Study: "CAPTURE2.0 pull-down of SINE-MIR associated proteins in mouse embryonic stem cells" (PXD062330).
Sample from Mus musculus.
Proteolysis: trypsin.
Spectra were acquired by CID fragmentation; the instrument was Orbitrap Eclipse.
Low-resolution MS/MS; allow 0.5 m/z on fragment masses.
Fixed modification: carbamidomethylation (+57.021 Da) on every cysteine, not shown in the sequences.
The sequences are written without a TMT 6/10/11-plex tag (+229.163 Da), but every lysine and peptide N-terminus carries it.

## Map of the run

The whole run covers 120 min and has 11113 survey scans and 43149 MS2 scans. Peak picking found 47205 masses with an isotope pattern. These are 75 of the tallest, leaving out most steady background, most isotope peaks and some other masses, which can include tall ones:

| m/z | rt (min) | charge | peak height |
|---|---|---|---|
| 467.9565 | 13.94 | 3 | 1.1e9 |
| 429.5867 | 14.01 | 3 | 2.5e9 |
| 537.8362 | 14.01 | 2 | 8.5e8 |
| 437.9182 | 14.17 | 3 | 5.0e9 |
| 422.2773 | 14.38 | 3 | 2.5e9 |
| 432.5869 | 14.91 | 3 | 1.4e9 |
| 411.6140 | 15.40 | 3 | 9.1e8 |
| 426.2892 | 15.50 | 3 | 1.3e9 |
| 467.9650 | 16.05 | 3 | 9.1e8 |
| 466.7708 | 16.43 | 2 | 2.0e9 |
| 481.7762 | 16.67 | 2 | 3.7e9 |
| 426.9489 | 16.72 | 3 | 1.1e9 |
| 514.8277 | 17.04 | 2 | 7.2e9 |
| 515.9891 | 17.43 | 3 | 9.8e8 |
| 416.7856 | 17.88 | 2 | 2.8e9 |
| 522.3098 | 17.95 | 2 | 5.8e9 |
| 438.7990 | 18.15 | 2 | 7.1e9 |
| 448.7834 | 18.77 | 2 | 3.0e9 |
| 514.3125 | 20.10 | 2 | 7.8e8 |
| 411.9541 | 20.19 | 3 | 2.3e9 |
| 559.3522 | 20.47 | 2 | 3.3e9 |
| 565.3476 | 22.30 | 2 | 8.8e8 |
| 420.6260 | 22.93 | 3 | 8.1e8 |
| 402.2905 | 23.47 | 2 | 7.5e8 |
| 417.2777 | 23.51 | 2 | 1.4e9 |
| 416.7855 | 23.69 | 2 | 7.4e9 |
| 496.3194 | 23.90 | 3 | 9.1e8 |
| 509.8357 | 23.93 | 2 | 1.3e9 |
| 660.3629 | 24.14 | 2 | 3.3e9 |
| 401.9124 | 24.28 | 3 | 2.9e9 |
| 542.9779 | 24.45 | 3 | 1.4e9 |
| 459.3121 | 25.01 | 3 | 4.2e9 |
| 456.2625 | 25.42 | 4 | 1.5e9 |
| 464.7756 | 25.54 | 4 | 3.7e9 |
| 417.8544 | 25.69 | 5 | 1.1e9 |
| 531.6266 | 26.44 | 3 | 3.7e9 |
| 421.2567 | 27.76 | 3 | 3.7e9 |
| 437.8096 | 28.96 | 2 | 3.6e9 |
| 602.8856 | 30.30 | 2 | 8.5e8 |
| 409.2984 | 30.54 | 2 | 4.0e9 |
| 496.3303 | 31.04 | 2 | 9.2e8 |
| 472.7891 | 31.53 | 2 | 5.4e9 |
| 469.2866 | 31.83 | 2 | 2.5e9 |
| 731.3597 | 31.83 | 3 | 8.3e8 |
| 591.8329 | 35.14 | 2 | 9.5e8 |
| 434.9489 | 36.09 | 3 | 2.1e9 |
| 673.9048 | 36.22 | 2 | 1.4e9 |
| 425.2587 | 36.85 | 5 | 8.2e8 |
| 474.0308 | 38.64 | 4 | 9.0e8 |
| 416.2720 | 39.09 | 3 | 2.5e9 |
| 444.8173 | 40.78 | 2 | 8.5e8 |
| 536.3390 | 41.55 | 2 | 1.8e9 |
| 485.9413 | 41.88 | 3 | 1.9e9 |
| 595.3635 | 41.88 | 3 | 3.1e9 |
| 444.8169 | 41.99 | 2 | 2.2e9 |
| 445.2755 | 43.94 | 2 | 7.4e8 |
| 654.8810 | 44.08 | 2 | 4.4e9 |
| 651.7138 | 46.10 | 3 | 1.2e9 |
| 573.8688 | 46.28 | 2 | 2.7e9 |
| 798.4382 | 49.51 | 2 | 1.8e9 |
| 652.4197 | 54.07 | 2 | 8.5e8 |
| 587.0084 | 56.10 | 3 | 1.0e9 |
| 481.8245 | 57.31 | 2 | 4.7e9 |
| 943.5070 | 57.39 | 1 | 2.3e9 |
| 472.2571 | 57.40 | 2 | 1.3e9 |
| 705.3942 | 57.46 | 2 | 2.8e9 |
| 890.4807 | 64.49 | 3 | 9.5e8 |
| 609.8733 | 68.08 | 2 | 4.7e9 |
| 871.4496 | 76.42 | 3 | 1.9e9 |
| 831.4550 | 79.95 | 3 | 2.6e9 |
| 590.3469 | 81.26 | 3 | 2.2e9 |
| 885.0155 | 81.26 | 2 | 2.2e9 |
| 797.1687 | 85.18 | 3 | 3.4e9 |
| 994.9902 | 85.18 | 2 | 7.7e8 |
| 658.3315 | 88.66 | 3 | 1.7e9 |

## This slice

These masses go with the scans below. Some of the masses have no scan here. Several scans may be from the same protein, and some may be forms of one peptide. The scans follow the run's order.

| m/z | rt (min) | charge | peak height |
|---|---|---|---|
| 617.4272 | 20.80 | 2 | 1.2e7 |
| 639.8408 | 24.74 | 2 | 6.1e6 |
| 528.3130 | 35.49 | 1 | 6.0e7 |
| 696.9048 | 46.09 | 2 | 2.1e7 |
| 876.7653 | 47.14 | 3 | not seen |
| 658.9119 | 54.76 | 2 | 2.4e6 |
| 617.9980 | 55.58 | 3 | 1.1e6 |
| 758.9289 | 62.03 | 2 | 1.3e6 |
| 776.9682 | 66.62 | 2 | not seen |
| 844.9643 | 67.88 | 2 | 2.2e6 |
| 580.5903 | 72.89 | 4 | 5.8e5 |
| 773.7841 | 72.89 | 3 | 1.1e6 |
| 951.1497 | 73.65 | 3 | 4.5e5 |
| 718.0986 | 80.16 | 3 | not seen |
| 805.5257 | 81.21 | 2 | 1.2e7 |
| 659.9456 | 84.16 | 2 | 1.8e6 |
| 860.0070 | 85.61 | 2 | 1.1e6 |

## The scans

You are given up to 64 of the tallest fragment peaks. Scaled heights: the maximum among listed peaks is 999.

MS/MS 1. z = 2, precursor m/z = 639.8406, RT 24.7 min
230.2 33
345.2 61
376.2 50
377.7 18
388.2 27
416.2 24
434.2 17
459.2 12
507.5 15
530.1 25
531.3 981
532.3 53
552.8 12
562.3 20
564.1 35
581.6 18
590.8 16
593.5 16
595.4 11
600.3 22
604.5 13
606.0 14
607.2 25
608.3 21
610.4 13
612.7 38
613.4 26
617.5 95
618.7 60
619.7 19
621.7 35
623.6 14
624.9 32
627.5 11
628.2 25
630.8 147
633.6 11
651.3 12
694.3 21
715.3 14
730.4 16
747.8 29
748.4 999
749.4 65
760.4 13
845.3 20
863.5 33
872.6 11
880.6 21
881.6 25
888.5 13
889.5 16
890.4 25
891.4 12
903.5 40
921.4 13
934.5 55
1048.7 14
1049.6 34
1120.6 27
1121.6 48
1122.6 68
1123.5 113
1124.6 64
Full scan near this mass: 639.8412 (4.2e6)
Top candidate: DADPSGMK (99%)
Ion assignments:
230.2 33 ?
345.2 61 b1
376.2 50 y1
377.7 18 ?
388.2 27 a2
416.2 24 b2
434.2 17 ?
459.2 12 ?
507.5 15 ?
530.1 25 ?
531.3 981 b3
532.3 53 b3 isotope
552.8 12 ?
562.3 20 ?
564.1 35 ?
581.6 18 ?
590.8 16 ?
593.5 16 ?
595.4 11 ?
600.3 22 a4
604.5 13 ?
606.0 14 ?
607.2 25 ?
608.3 21 ?
610.4 13 ?
612.7 38 ?
613.4 26 ?
617.5 95 ?
618.7 60 ?
619.7 19 ?
621.7 35 ?
623.6 14 ?
624.9 32 ?
627.5 11 ?
628.2 25 b4
630.8 147 precursor-H2O 2+
633.6 11 ?
651.3 12 ?
694.3 21 ?
715.3 14 ?
730.4 16 ?
747.8 29 ?
748.4 999 y5
749.4 65 y5 isotope
760.4 13 ?
845.3 20 ?
863.5 33 y6
872.6 11 ?
880.6 21 ?
881.6 25 ?
888.5 13 ?
889.5 16 ?
890.4 25 ?
891.4 12 ?
903.5 40 b7
921.4 13 ?
934.5 55 y7
1048.7 14 ?
1049.6 34 ?
1120.6 27 ?
1121.6 48 ?
1122.6 68 ?
1123.5 113 ?
1124.6 64 ?

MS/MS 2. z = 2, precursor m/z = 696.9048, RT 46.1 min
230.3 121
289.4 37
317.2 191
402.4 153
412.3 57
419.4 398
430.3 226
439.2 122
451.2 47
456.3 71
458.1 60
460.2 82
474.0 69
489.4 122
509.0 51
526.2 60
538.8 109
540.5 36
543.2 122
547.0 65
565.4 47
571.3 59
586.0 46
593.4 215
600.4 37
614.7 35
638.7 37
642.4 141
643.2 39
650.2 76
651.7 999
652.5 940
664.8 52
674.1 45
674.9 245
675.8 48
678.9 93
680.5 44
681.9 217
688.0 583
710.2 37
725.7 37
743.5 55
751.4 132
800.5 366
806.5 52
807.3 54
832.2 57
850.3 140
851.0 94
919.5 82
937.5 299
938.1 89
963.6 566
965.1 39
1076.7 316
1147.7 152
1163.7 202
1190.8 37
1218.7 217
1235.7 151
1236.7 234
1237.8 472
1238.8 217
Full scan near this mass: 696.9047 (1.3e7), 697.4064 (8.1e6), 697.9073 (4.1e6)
Top candidate: SIYGTVSPIAR (99%)
Ion assignments:
230.3 121 ?
289.4 37 a1
317.2 191 b1
402.4 153 a2
412.3 57 b2-H2O
419.4 398 ?
430.3 226 b2
439.2 122 ?
451.2 47 ?
456.3 71 y4
458.1 60 ?
460.2 82 ?
474.0 69 ?
489.4 122 ?
509.0 51 ?
526.2 60 y5-NH3
538.8 109 y10 2+
540.5 36 ?
543.2 122 y5
547.0 65 ?
565.4 47 a3
571.3 59 ?
586.0 46 ?
593.4 215 b3
600.4 37 ?
614.7 35 ?
638.7 37 ?
642.4 141 y6
643.2 39 ?
650.2 76 b4
651.7 999 ?
652.5 940 ?
664.8 52 ?
674.1 45 ?
674.9 245 ?
675.8 48 ?
678.9 93 ?
680.5 44 ?
681.9 217 ?
688.0 583 precursor-H2O 2+
710.2 37 ?
725.7 37 ?
743.5 55 y7
751.4 132 b5
800.5 366 y8
806.5 52 ?
807.3 54 ?
832.2 57 ?
850.3 140 ?
851.0 94 ?
919.5 82 b7-H2O
937.5 299 b7
938.1 89 ?
963.6 566 y9
965.1 39 ?
1076.7 316 y10
1147.7 152 b9
1163.7 202 ?
1190.8 37 a10
1218.7 217 b10
1235.7 151 ?
1236.7 234 ?
1237.8 472 ?
1238.8 217 ?

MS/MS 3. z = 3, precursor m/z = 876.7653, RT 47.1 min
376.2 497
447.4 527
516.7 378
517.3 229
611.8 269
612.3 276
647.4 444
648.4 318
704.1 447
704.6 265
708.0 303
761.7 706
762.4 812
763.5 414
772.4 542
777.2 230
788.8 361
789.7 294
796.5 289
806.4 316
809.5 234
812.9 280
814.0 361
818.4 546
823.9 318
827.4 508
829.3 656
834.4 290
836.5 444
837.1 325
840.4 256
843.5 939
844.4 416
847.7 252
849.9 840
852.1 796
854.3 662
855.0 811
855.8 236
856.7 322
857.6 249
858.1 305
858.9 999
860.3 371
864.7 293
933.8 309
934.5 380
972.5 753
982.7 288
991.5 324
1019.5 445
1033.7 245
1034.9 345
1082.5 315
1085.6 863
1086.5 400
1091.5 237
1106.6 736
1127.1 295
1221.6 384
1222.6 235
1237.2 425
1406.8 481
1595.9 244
Top candidate: TFSYDEIHGQDSGAEDSIAK (99%)
Ion assignments:
376.2 497 y1
447.4 527 y2
516.7 378 ?
517.3 229 ?
611.8 269 b8 2+ or y10 2+
612.3 276 ?
647.4 444 y4
648.4 318 ?
704.1 447 y12 2+
704.6 265 b10 2+
708.0 303 ?
761.7 706 b11 2+
762.4 812 y5
763.5 414 y5 isotope
772.4 542 y13 2+
777.2 230 ?
788.8 361 ?
789.7 294 ?
796.5 289 b12-H2O 2+
806.4 316 ?
809.5 234 ?
812.9 280 ?
814.0 361 ?
818.4 546 ?
823.9 318 ?
827.4 508 ?
829.3 656 y14 2+
834.4 290 ?
836.5 444 ?
837.1 325 ?
840.4 256 ?
843.5 939 b5
844.4 416 b5 isotope
847.7 252 ?
849.9 840 ?
852.1 796 ?
854.3 662 ?
855.0 811 ?
855.8 236 ?
856.7 322 ?
857.6 249 ?
858.1 305 ?
858.9 999 ?
860.3 371 ?
864.7 293 ?
933.8 309 b15 2+
934.5 380 ?
972.5 753 b6
982.7 288 b16-H2O 2+
991.5 324 b16 2+
1019.5 445 y8
1033.7 245 ?
1034.9 345 b17 2+
1082.5 315 ?
1085.6 863 b7
1086.5 400 b7 isotope
1091.5 237 b18 2+
1106.6 736 y9
1127.1 295 b19 2+
1221.6 384 y10
1222.6 235 ?
1237.2 425 ?
1406.8 481 y12
1595.9 244 ?

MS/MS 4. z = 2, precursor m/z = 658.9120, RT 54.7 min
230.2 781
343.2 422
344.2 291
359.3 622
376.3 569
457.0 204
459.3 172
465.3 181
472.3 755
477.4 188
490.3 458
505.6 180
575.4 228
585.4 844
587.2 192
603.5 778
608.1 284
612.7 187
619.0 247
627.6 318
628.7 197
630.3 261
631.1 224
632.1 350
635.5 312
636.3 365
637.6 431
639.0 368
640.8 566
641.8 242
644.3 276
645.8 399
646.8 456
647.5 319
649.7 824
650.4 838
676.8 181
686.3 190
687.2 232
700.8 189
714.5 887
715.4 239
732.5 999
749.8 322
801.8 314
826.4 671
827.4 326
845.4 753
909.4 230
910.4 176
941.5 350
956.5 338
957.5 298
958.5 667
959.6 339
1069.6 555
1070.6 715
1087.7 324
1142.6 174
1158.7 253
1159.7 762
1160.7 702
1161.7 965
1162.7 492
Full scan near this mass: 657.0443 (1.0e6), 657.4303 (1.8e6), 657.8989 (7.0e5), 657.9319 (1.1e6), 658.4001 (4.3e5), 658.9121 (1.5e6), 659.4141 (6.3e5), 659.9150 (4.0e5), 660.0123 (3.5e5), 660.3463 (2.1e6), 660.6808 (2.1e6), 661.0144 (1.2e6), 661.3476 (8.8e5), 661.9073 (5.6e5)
Top candidate: ELIELNK (99%)
Ion assignments:
230.2 781 ?
343.2 422 ?
344.2 291 ?
359.3 622 b1
376.3 569 y1
457.0 204 ?
459.3 172 ?
465.3 181 ?
472.3 755 b2
477.4 188 ?
490.3 458 y2
505.6 180 ?
575.4 228 ?
585.4 844 b3
587.2 192 ?
603.5 778 y3
608.1 284 ?
612.7 187 ?
619.0 247 ?
627.6 318 ?
628.7 197 ?
630.3 261 ?
631.1 224 ?
632.1 350 ?
635.5 312 ?
636.3 365 ?
637.6 431 ?
639.0 368 ?
640.8 566 ?
641.8 242 ?
644.3 276 ?
645.8 399 ?
646.8 456 ?
647.5 319 ?
649.7 824 precursor-H2O 2+
650.4 838 ?
676.8 181 ?
686.3 190 ?
687.2 232 ?
700.8 189 ?
714.5 887 b4
715.4 239 ?
732.5 999 y4
749.8 322 ?
801.8 314 ?
826.4 671 ?
827.4 326 ?
845.4 753 ?
909.4 230 ?
910.4 176 ?
941.5 350 b6
956.5 338 ?
957.5 298 ?
958.5 667 y6
959.6 339 y6 isotope
1069.6 555 ?
1070.6 715 ?
1087.7 324 ?
1142.6 174 ?
1158.7 253 ?
1159.7 762 ?
1160.7 702 ?
1161.7 965 ?
1162.7 492 ?

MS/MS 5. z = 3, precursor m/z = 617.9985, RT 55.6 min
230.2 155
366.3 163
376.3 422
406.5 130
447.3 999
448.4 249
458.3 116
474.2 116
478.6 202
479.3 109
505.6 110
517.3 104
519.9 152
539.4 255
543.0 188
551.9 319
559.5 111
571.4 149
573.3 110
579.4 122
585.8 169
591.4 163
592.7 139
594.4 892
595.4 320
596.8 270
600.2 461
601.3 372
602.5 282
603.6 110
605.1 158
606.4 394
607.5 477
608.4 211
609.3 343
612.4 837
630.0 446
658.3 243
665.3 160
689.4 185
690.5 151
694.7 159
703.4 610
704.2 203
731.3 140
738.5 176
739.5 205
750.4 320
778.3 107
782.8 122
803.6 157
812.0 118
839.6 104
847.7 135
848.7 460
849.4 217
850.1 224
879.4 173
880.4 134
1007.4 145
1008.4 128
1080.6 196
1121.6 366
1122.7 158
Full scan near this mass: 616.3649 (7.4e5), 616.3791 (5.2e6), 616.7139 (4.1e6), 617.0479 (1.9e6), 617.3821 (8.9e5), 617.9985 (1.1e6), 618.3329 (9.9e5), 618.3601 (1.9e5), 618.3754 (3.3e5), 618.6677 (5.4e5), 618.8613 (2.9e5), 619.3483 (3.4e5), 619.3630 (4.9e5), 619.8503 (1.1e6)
Top candidate: MLFEEQNHFAK (99%)
Ion assignments:
230.2 155 ?
366.3 163 y4 2+
376.3 422 y1
406.5 130 ?
447.3 999 y2
448.4 249 y2 isotope
458.3 116 ?
474.2 116 ?
478.6 202 ?
479.3 109 ?
505.6 110 ?
517.3 104 ?
519.9 152 ?
539.4 255 ?
543.0 188 ?
551.9 319 y7 2+
559.5 111 ?
571.4 149 ?
573.3 110 ?
579.4 122 ?
585.8 169 ?
591.4 163 ?
592.7 139 ?
594.4 892 y3
595.4 320 y3 isotope
596.8 270 ?
600.2 461 ?
601.3 372 ?
602.5 282 ?
603.6 110 ?
605.1 158 ?
606.4 394 ?
607.5 477 ?
608.4 211 ?
609.3 343 ?
612.4 837 ?
630.0 446 b8 2+
658.3 243 ?
665.3 160 ?
689.4 185 ?
690.5 151 ?
694.7 159 ?
703.4 610 b9 2+
704.2 203 ?
731.3 140 y4
738.5 176 ?
739.5 205 ?
750.4 320 b4
778.3 107 ?
782.8 122 ?
803.6 157 ?
812.0 118 ?
839.6 104 ?
847.7 135 ?
848.7 460 ?
849.4 217 ?
850.1 224 ?
879.4 173 ?
880.4 134 ?
1007.4 145 ?
1008.4 128 ?
1080.6 196 ?
1121.6 366 b7
1122.7 158 b7 isotope

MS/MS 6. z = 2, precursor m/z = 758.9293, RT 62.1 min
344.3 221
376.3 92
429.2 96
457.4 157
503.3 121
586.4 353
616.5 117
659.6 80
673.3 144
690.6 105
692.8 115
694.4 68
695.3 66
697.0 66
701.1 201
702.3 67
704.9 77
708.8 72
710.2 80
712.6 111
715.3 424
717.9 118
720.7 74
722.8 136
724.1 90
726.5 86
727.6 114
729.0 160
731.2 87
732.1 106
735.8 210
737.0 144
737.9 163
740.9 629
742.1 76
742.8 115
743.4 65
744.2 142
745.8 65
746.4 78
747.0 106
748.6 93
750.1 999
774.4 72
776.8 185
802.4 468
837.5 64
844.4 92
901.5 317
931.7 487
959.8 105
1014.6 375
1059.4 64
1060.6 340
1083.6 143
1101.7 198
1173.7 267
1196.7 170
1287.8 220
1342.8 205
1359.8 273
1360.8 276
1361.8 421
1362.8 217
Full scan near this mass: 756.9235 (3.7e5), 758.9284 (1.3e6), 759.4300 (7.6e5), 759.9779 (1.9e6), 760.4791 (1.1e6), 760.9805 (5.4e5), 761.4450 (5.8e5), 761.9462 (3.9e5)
Top candidate: NLESEVLSLQR (99%)
Ion assignments:
344.3 221 b1
376.3 92 ?
429.2 96 ?
457.4 157 b2
503.3 121 y4
586.4 353 b3
616.5 117 y5
659.6 80 ?
673.3 144 b4
690.6 105 ?
692.8 115 ?
694.4 68 ?
695.3 66 ?
697.0 66 ?
701.1 201 ?
702.3 67 ?
704.9 77 ?
708.8 72 ?
710.2 80 ?
712.6 111 ?
715.3 424 ?
717.9 118 ?
720.7 74 ?
722.8 136 ?
724.1 90 ?
726.5 86 ?
727.6 114 ?
729.0 160 ?
731.2 87 ?
732.1 106 ?
735.8 210 ?
737.0 144 ?
737.9 163 ?
740.9 629 ?
742.1 76 ?
742.8 115 ?
743.4 65 ?
744.2 142 ?
745.8 65 ?
746.4 78 ?
747.0 106 ?
748.6 93 ?
750.1 999 precursor-H2O 2+
774.4 72 a5
776.8 185 ?
802.4 468 b5
837.5 64 ?
844.4 92 y7
901.5 317 b6
931.7 487 y8
959.8 105 ?
1014.6 375 b7
1059.4 64 ?
1060.6 340 y9
1083.6 143 b8-H2O
1101.7 198 b8
1173.7 267 y10
1196.7 170 b9-H2O
1287.8 220 ?
1342.8 205 b10
1359.8 273 ?
1360.8 276 ?
1361.8 421 ?
1362.8 217 ?

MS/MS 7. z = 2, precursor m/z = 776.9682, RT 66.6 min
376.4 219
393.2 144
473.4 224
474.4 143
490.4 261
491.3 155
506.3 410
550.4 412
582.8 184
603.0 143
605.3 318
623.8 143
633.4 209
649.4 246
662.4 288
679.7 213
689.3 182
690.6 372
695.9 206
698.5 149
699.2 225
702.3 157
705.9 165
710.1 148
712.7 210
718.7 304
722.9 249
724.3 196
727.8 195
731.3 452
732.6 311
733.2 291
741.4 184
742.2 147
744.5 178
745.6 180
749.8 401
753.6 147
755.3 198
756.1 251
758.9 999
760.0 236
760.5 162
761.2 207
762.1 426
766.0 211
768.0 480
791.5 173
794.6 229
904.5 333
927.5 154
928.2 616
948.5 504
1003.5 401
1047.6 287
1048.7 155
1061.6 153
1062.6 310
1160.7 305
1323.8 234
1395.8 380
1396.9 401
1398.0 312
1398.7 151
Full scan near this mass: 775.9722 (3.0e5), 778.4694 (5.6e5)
Top candidate: YLVGELVSSK (99%)
Ion assignments:
376.4 219 y1
393.2 144 b1
473.4 224 ?
474.4 143 ?
490.4 261 ?
491.3 155 ?
506.3 410 b2
550.4 412 y3
582.8 184 ?
603.0 143 ?
605.3 318 b3
623.8 143 ?
633.4 209 ?
649.4 246 y4
662.4 288 b4
679.7 213 ?
689.3 182 ?
690.6 372 ?
695.9 206 ?
698.5 149 ?
699.2 225 ?
702.3 157 ?
705.9 165 ?
710.1 148 ?
712.7 210 ?
718.7 304 ?
722.9 249 ?
724.3 196 ?
727.8 195 ?
731.3 452 ?
732.6 311 ?
733.2 291 ?
741.4 184 ?
742.2 147 ?
744.5 178 y5-H2O
745.6 180 ?
749.8 401 ?
753.6 147 ?
755.3 198 ?
756.1 251 ?
758.9 999 ?
760.0 236 ?
760.5 162 ?
761.2 207 ?
762.1 426 ?
766.0 211 ?
768.0 480 precursor-H2O 2+
791.5 173 b5
794.6 229 ?
904.5 333 b6
927.5 154 ?
928.2 616 ?
948.5 504 y7
1003.5 401 b7
1047.6 287 y8
1048.7 155 y8 isotope
1061.6 153 ?
1062.6 310 ?
1160.7 305 y9
1323.8 234 ?
1395.8 380 ?
1396.9 401 ?
1398.0 312 ?
1398.7 151 ?

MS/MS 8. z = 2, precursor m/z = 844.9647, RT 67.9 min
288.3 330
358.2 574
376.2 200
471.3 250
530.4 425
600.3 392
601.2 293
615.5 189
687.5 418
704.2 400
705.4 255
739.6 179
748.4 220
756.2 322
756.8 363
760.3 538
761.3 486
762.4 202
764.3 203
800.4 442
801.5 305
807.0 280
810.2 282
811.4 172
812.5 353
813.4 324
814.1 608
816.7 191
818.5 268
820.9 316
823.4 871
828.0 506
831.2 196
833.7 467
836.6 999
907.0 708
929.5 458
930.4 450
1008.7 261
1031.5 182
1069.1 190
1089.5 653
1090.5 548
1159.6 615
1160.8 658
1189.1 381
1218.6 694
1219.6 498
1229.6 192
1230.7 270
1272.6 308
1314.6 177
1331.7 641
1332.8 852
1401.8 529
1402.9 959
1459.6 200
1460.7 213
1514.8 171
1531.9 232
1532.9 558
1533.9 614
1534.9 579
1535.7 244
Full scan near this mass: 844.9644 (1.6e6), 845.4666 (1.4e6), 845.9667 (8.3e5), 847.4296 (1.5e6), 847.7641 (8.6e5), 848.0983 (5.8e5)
Top candidate: QIESLETELELR (99%)
Ion assignments:
288.3 330 y2
358.2 574 b1
376.2 200 ?
471.3 250 b2
530.4 425 y4
600.3 392 b3
601.2 293 ?
615.5 189 ?
687.5 418 ?
704.2 400 ?
705.4 255 ?
739.6 179 ?
748.4 220 ?
756.2 322 ?
756.8 363 ?
760.3 538 y6
761.3 486 ?
762.4 202 ?
764.3 203 ?
800.4 442 b5
801.5 305 ?
807.0 280 ?
810.2 282 ?
811.4 172 ?
812.5 353 ?
813.4 324 ?
814.1 608 ?
816.7 191 ?
818.5 268 ?
820.9 316 ?
823.4 871 ?
828.0 506 ?
831.2 196 ?
833.7 467 ?
836.6 999 ?
907.0 708 ?
929.5 458 b6
930.4 450 ?
1008.7 261 ?
1031.5 182 ?
1069.1 190 ?
1089.5 653 y9
1090.5 548 y9 isotope
1159.6 615 b8
1160.8 658 ?
1189.1 381 ?
1218.6 694 y10
1219.6 498 y10 isotope
1229.6 192 ?
1230.7 270 ?
1272.6 308 b9
1314.6 177 y11-NH3
1331.7 641 y11
1332.8 852 ?
1401.8 529 b10
1402.9 959 ?
1459.6 200 ?
1460.7 213 ?
1514.8 171 b11
1531.9 232 ?
1532.9 558 ?
1533.9 614 ?
1534.9 579 ?
1535.7 244 ?

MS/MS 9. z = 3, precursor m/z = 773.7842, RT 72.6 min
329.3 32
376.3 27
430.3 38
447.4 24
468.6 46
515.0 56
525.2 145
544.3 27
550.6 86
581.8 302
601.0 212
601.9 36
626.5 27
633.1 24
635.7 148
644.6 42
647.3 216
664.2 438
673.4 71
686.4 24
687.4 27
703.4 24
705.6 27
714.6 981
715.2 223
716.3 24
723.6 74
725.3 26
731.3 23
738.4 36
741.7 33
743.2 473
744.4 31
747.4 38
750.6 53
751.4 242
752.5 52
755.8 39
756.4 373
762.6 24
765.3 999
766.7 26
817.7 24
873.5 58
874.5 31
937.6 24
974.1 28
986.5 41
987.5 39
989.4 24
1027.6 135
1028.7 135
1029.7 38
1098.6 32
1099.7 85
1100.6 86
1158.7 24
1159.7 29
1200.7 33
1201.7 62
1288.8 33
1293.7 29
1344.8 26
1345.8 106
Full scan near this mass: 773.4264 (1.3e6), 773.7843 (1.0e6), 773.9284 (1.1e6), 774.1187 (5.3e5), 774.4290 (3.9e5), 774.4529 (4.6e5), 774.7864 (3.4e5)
Top candidate: LPPGHFGLLMPLNQQAK (99%)
Ion assignments:
329.3 32 ?
376.3 27 y1
430.3 38 y2-NH3
447.4 24 y2
468.6 46 ?
515.0 56 ?
525.2 145 b8 2+
544.3 27 ?
550.6 86 ?
581.8 302 b9 2+
601.0 212 ?
601.9 36 ?
626.5 27 ?
633.1 24 ?
635.7 148 ?
644.6 42 ?
647.3 216 b10 2+
664.2 438 ?
673.4 71 ?
686.4 24 ?
687.4 27 ?
703.4 24 y4
705.6 27 ?
714.6 981 ?
715.2 223 ?
716.3 24 ?
723.6 74 ?
725.3 26 ?
731.3 23 ?
738.4 36 ?
741.7 33 ?
743.2 473 b12-H2O 2+
744.4 31 ?
747.4 38 ?
750.6 53 ?
751.4 242 ?
752.5 52 ?
755.8 39 ?
756.4 373 ?
762.6 24 ?
765.3 999 ?
766.7 26 ?
817.7 24 y5
873.5 58 ?
874.5 31 ?
937.6 24 ?
974.1 28 ?
986.5 41 ?
987.5 39 ?
989.4 24 ?
1027.6 135 y7
1028.7 135 ?
1029.7 38 ?
1098.6 32 ?
1099.7 85 ?
1100.6 86 ?
1158.7 24 y8
1159.7 29 ?
1200.7 33 ?
1201.7 62 ?
1288.8 33 ?
1293.7 29 ?
1344.8 26 ?
1345.8 106 ?

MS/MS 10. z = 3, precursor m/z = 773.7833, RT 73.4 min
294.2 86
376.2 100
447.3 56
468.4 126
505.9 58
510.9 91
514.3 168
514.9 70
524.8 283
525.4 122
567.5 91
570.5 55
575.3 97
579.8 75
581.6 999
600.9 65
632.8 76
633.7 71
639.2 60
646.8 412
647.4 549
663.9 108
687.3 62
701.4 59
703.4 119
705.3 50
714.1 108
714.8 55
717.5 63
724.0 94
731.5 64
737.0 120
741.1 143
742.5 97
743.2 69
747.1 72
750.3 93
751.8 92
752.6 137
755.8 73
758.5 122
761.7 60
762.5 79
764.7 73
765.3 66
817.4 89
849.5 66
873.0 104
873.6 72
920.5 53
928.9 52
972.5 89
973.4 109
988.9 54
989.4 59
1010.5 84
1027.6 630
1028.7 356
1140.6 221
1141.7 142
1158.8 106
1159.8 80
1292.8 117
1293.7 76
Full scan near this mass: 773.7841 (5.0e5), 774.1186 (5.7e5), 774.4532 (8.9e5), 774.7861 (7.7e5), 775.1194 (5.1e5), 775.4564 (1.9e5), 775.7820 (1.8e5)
The same precursor as scan 9. Recurring here: that scan's b8 2+, b9 2+, y1, y2, y4, y5, y7 and y8.
Top candidate: LPPGHFGLLMPLNQQAK (99%)
Ion assignments:
294.2 86 ?
376.2 100 y1
447.3 56 y2
468.4 126 b7 2+
505.9 58 ?
510.9 91 ?
514.3 168 y7 2+
514.9 70 ?
524.8 283 b8 2+
525.4 122 ?
567.5 91 ?
570.5 55 ?
575.3 97 y3
579.8 75 y8 2+
581.6 999 b9 2+
600.9 65 ?
632.8 76 ?
633.7 71 ?
639.2 60 ?
646.8 412 b10 2+
647.4 549 ?
663.9 108 ?
687.3 62 ?
701.4 59 ?
703.4 119 y4
705.3 50 ?
714.1 108 ?
714.8 55 ?
717.5 63 ?
724.0 94 ?
731.5 64 b5
737.0 120 ?
741.1 143 ?
742.5 97 ?
743.2 69 ?
747.1 72 ?
750.3 93 ?
751.8 92 b12 2+
752.6 137 ?
755.8 73 ?
758.5 122 ?
761.7 60 ?
762.5 79 ?
764.7 73 ?
765.3 66 ?
817.4 89 y5
849.5 66 ?
873.0 104 b14 2+
873.6 72 ?
920.5 53 ?
928.9 52 ?
972.5 89 b16 2+
973.4 109 ?
988.9 54 ?
989.4 59 ?
1010.5 84 y7-NH3
1027.6 630 y7
1028.7 356 y7 isotope
1140.6 221 ?
1141.7 142 ?
1158.8 106 y8
1159.8 80 y8 isotope
1292.8 117 b10
1293.7 76 b10 isotope

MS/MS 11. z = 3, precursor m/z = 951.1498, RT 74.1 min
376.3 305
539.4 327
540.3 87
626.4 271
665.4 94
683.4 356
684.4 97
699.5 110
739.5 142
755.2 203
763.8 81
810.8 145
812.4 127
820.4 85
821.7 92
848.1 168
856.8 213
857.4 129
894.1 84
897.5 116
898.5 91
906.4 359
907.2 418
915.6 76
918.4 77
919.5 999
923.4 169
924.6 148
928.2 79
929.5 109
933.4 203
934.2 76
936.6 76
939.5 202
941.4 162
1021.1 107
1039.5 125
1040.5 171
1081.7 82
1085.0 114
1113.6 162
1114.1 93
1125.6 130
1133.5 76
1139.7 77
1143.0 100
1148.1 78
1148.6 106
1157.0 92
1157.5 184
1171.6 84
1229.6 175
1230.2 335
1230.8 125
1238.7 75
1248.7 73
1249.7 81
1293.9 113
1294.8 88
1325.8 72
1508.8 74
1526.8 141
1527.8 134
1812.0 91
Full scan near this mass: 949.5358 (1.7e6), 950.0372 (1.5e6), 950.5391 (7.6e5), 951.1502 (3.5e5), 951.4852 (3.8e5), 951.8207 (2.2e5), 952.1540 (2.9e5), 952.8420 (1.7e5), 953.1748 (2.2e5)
Top candidate: PAEVLAEGEGNTEWVVEEGSYK (99%)
Ion assignments:
376.3 305 y1
539.4 327 y2
540.3 87 y2 isotope
626.4 271 y3 or b4
665.4 94 y4-H2O
683.4 356 y4
684.4 97 y4 isotope
699.5 110 b12 2+
739.5 142 b5
755.2 203 ?
763.8 81 b13 2+
810.8 145 ?
812.4 127 y5
820.4 85 ?
821.7 92 ?
848.1 168 b14-H2O 2+
856.8 213 ?
857.4 129 b14 2+
894.1 84 ?
897.5 116 b15-H2O 2+
898.5 91 ?
906.4 359 b15 2+
907.2 418 ?
915.6 76 ?
918.4 77 ?
919.5 999 y14-H2O 2+
923.4 169 y6-H2O
924.6 148 ?
928.2 79 ?
929.5 109 ?
933.4 203 ?
934.2 76 ?
936.6 76 ?
939.5 202 b7
941.4 162 y6
1021.1 107 ?
1039.5 125 ?
1040.5 171 y7
1081.7 82 ?
1085.0 114 b18 2+
1113.6 162 y18 2+ or b19 2+
1114.1 93 ?
1125.6 130 b9
1133.5 76 ?
1139.7 77 y8
1143.0 100 ?
1148.1 78 b20-H2O 2+
1148.6 106 ?
1157.0 92 ?
1157.5 184 b20 2+
1171.6 84 ?
1229.6 175 b21-H2O 2+
1230.2 335 ?
1230.8 125 ?
1238.7 75 b21 2+
1248.7 73 ?
1249.7 81 ?
1293.9 113 ?
1294.8 88 ?
1325.8 72 y9
1508.8 74 b13-H2O
1526.8 141 b13
1527.8 134 b13 isotope
1812.0 91 b15

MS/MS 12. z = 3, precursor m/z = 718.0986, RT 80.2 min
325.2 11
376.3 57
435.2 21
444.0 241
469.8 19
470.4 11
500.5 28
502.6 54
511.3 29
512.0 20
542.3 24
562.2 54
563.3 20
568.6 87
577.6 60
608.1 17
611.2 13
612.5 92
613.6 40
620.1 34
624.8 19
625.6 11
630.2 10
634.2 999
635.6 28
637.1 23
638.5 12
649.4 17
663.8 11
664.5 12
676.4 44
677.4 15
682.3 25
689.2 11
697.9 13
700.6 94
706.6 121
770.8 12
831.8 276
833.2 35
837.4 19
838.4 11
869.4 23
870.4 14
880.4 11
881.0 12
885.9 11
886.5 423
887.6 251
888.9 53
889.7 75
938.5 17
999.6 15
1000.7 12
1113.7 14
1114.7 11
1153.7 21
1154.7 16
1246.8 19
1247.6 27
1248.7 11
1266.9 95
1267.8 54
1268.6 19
Top candidate: GVLLPGATTNIPLNWK (99%)
Ion assignments:
325.2 11 ?
376.3 57 y1
435.2 21 ?
444.0 241 y5 2+
469.8 19 ?
470.4 11 ?
500.5 28 y6 2+
502.6 54 ?
511.3 29 b9-H2O 2+
512.0 20 ?
542.3 24 ?
562.2 54 y2
563.3 20 y2 isotope
568.6 87 b10-H2O 2+
577.6 60 b10 2+
608.1 17 ?
611.2 13 ?
612.5 92 b4
613.6 40 b4 isotope
620.1 34 ?
624.8 19 ?
625.6 11 ?
630.2 10 ?
634.2 999 b11 2+
635.6 28 ?
637.1 23 ?
638.5 12 ?
649.4 17 ?
663.8 11 ?
664.5 12 ?
676.4 44 y3
677.4 15 y3 isotope
682.3 25 b12 2+
689.2 11 ?
697.9 13 ?
700.6 94 ?
706.6 121 ?
770.8 12 ?
831.8 276 ?
833.2 35 ?
837.4 19 ?
838.4 11 ?
869.4 23 ?
870.4 14 ?
880.4 11 ?
881.0 12 ?
885.9 11 ?
886.5 423 y5
887.6 251 y5 isotope
888.9 53 ?
889.7 75 ?
938.5 17 ?
999.6 15 ?
1000.7 12 ?
1113.7 14 ?
1114.7 11 ?
1153.7 21 b10
1154.7 16 b10 isotope
1246.8 19 ?
1247.6 27 ?
1248.7 11 ?
1266.9 95 b11
1267.8 54 b11 isotope
1268.6 19 ?

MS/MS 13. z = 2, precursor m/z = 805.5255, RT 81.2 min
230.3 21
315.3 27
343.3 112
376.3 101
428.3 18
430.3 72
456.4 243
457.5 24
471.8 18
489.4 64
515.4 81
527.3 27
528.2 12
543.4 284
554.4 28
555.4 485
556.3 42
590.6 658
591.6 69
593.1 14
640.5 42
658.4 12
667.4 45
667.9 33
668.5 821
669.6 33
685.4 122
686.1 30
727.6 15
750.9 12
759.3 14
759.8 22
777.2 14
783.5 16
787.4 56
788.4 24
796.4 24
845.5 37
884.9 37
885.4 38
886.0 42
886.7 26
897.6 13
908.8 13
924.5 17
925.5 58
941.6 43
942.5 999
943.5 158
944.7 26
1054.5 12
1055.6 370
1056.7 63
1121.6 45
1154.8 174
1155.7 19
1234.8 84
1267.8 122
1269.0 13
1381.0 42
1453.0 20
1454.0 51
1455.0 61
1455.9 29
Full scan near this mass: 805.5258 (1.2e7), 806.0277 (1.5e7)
Top candidate: LLVLPCPVIK (99%)
Ion assignments:
230.3 21 ?
315.3 27 a1
343.3 112 b1
376.3 101 y1
428.3 18 a2
430.3 72 ?
456.4 243 b2
457.5 24 b2 isotope
471.8 18 ?
489.4 64 y2
515.4 81 ?
527.3 27 a3
528.2 12 ?
543.4 284 ?
554.4 28 ?
555.4 485 b3
556.3 42 b3 isotope
590.6 658 ?
591.6 69 ?
593.1 14 ?
640.5 42 a4
658.4 12 ?
667.4 45 y4-H2O
667.9 33 ?
668.5 821 b4
669.6 33 b4 isotope
685.4 122 y4
686.1 30 ?
727.6 15 ?
750.9 12 ?
759.3 14 ?
759.8 22 ?
777.2 14 ?
783.5 16 ?
787.4 56 ?
788.4 24 ?
796.4 24 ?
845.5 37 y5
884.9 37 ?
885.4 38 ?
886.0 42 ?
886.7 26 ?
897.6 13 ?
908.8 13 ?
924.5 17 ?
925.5 58 ?
941.6 43 ?
942.5 999 y6
943.5 158 y6 isotope
944.7 26 ?
1054.5 12 ?
1055.6 370 y7
1056.7 63 y7 isotope
1121.6 45 b8
1154.8 174 y8
1155.7 19 y8 isotope
1234.8 84 b9
1267.8 122 y9
1269.0 13 y9 isotope
1381.0 42 ?
1453.0 20 ?
1454.0 51 ?
1455.0 61 ?
1455.9 29 ?

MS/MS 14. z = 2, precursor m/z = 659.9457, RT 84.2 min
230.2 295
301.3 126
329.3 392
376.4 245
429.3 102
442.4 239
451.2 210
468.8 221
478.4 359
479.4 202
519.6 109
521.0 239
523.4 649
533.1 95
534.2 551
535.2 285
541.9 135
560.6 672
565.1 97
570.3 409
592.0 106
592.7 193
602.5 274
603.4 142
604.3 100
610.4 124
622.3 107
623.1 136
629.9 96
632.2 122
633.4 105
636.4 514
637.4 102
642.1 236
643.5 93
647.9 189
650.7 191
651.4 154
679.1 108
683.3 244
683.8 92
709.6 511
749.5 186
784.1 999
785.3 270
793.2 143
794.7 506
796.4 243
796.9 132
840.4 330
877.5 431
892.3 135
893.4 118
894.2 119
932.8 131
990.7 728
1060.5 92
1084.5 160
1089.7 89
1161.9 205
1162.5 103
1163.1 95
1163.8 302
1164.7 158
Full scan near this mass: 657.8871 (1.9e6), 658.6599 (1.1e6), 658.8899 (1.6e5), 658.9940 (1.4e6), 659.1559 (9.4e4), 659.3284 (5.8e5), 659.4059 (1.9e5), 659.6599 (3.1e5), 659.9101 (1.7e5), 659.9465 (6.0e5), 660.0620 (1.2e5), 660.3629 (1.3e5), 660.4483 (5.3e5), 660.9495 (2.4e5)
Top candidate: VIQLLFK (99%)
Ion assignments:
230.2 295 ?
301.3 126 a1
329.3 392 b1
376.4 245 y1
429.3 102 ?
442.4 239 b2
451.2 210 ?
468.8 221 ?
478.4 359 ?
479.4 202 ?
519.6 109 ?
521.0 239 ?
523.4 649 y2
533.1 95 ?
534.2 551 ?
535.2 285 ?
541.9 135 ?
560.6 672 ?
565.1 97 ?
570.3 409 b3
592.0 106 ?
592.7 193 ?
602.5 274 ?
603.4 142 ?
604.3 100 ?
610.4 124 ?
622.3 107 ?
623.1 136 ?
629.9 96 ?
632.2 122 ?
633.4 105 ?
636.4 514 y3
637.4 102 y3 isotope
642.1 236 ?
643.5 93 ?
647.9 189 ?
650.7 191 ?
651.4 154 ?
679.1 108 ?
683.3 244 b4
683.8 92 ?
709.6 511 ?
749.5 186 y4
784.1 999 ?
785.3 270 ?
793.2 143 ?
794.7 506 ?
796.4 243 b5
796.9 132 ?
840.4 330 ?
877.5 431 y5
892.3 135 ?
893.4 118 ?
894.2 119 ?
932.8 131 ?
990.7 728 y6
1060.5 92 ?
1084.5 160 ?
1089.7 89 ?
1161.9 205 ?
1162.5 103 ?
1163.1 95 ?
1163.8 302 ?
1164.7 158 ?

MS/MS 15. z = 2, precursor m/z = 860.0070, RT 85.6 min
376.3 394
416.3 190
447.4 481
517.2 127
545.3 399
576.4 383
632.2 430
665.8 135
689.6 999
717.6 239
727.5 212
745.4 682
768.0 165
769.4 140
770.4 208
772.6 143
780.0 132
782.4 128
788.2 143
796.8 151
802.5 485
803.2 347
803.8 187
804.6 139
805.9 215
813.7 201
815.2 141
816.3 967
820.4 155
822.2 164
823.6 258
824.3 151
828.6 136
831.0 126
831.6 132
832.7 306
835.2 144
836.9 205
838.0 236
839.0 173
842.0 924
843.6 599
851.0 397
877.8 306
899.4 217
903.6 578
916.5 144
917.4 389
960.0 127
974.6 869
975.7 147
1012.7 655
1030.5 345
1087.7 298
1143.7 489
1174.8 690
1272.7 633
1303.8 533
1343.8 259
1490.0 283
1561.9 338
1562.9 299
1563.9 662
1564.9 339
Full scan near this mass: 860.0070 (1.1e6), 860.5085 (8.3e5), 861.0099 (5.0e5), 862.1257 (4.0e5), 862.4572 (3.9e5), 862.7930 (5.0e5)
Top candidate: WESIATILEAK (99%)
Ion assignments:
376.3 394 y1
416.3 190 b1
447.4 481 y2
517.2 127 a2
545.3 399 b2
576.4 383 y3
632.2 430 b3
665.8 135 ?
689.6 999 y4
717.6 239 ?
727.5 212 b4-H2O
745.4 682 b4
768.0 165 ?
769.4 140 ?
770.4 208 ?
772.6 143 ?
780.0 132 ?
782.4 128 ?
788.2 143 ?
796.8 151 ?
802.5 485 y5
803.2 347 ?
803.8 187 ?
804.6 139 ?
805.9 215 ?
813.7 201 ?
815.2 141 ?
816.3 967 ?
820.4 155 ?
822.2 164 ?
823.6 258 ?
824.3 151 ?
828.6 136 ?
831.0 126 ?
831.6 132 ?
832.7 306 ?
835.2 144 ?
836.9 205 ?
838.0 236 ?
839.0 173 ?
842.0 924 ?
843.6 599 ?
851.0 397 precursor-H2O 2+
877.8 306 ?
899.4 217 b6-H2O
903.6 578 y6
916.5 144 ?
917.4 389 b6
960.0 127 ?
974.6 869 y7
975.7 147 y7 isotope
1012.7 655 ?
1030.5 345 b7
1087.7 298 y8
1143.7 489 b8
1174.8 690 y9
1272.7 633 b9
1303.8 533 y10
1343.8 259 b10
1490.0 283 ?
1561.9 338 ?
1562.9 299 ?
1563.9 662 ?
1564.9 339 ?

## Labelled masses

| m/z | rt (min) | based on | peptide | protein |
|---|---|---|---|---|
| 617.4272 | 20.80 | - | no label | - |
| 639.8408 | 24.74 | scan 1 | DADPSGMK | pro-pol-dUTPase |
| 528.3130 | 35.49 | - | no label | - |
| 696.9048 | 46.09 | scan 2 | SIYGTVSPIAR | pro-pol-dUTPase |
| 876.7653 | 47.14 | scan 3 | TFSYDEIHGQDSGAEDSIAK | Kif4 |
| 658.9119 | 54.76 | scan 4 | ELIELNK | Kif4 |
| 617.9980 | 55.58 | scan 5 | MLFEEQNHFAK | Kif4 |
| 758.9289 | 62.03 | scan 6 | NLESEVLSLQR | Kif4 |
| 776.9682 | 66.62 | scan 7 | YLVGELVSSK | Kif4 |
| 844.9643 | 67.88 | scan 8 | QIESLETELELR | Kif4 |
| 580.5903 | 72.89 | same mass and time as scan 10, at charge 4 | LPPGHFGLLMPLNQQAK | pro-pol-dUTPase |
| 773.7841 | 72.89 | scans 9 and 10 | LPPGHFGLLMPLNQQAK | pro-pol-dUTPase |
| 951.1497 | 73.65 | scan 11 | PAEVLAEGEGNTEWVVEEGSYK | pro-pol-dUTPase |
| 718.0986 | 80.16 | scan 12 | GVLLPGATTNIPLNWK | pro-pol-dUTPase |
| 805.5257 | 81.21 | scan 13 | LLVLPCPVIK | pro-pol-dUTPase |
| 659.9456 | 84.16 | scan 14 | VIQLLFK | Kif4 |
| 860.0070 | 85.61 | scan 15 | WESIATILEAK | Kif4 |

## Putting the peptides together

- Scans 1, 2, 9, 10, 11, 12 and 13: 6 peptides of Pro-Pol-dUTPase polyprotein (pro-pol-dUTPase, V9H0W7). These scans cover residues 970-980, 1028-1043, 1046-1062, 1103-1112, 1128-1135 and 1147-1168 of its 1182 residues.
- Scans 3, 4, 5, 6, 7, 8, 14 and 15: 8 peptides of Chromosome-associated kinesin KIF4 (Kif4, P33174). These scans cover residues 118-124, 526-532, 564-574, 800-831, 855-865, 870-879 and 902-912 of its 1231 residues.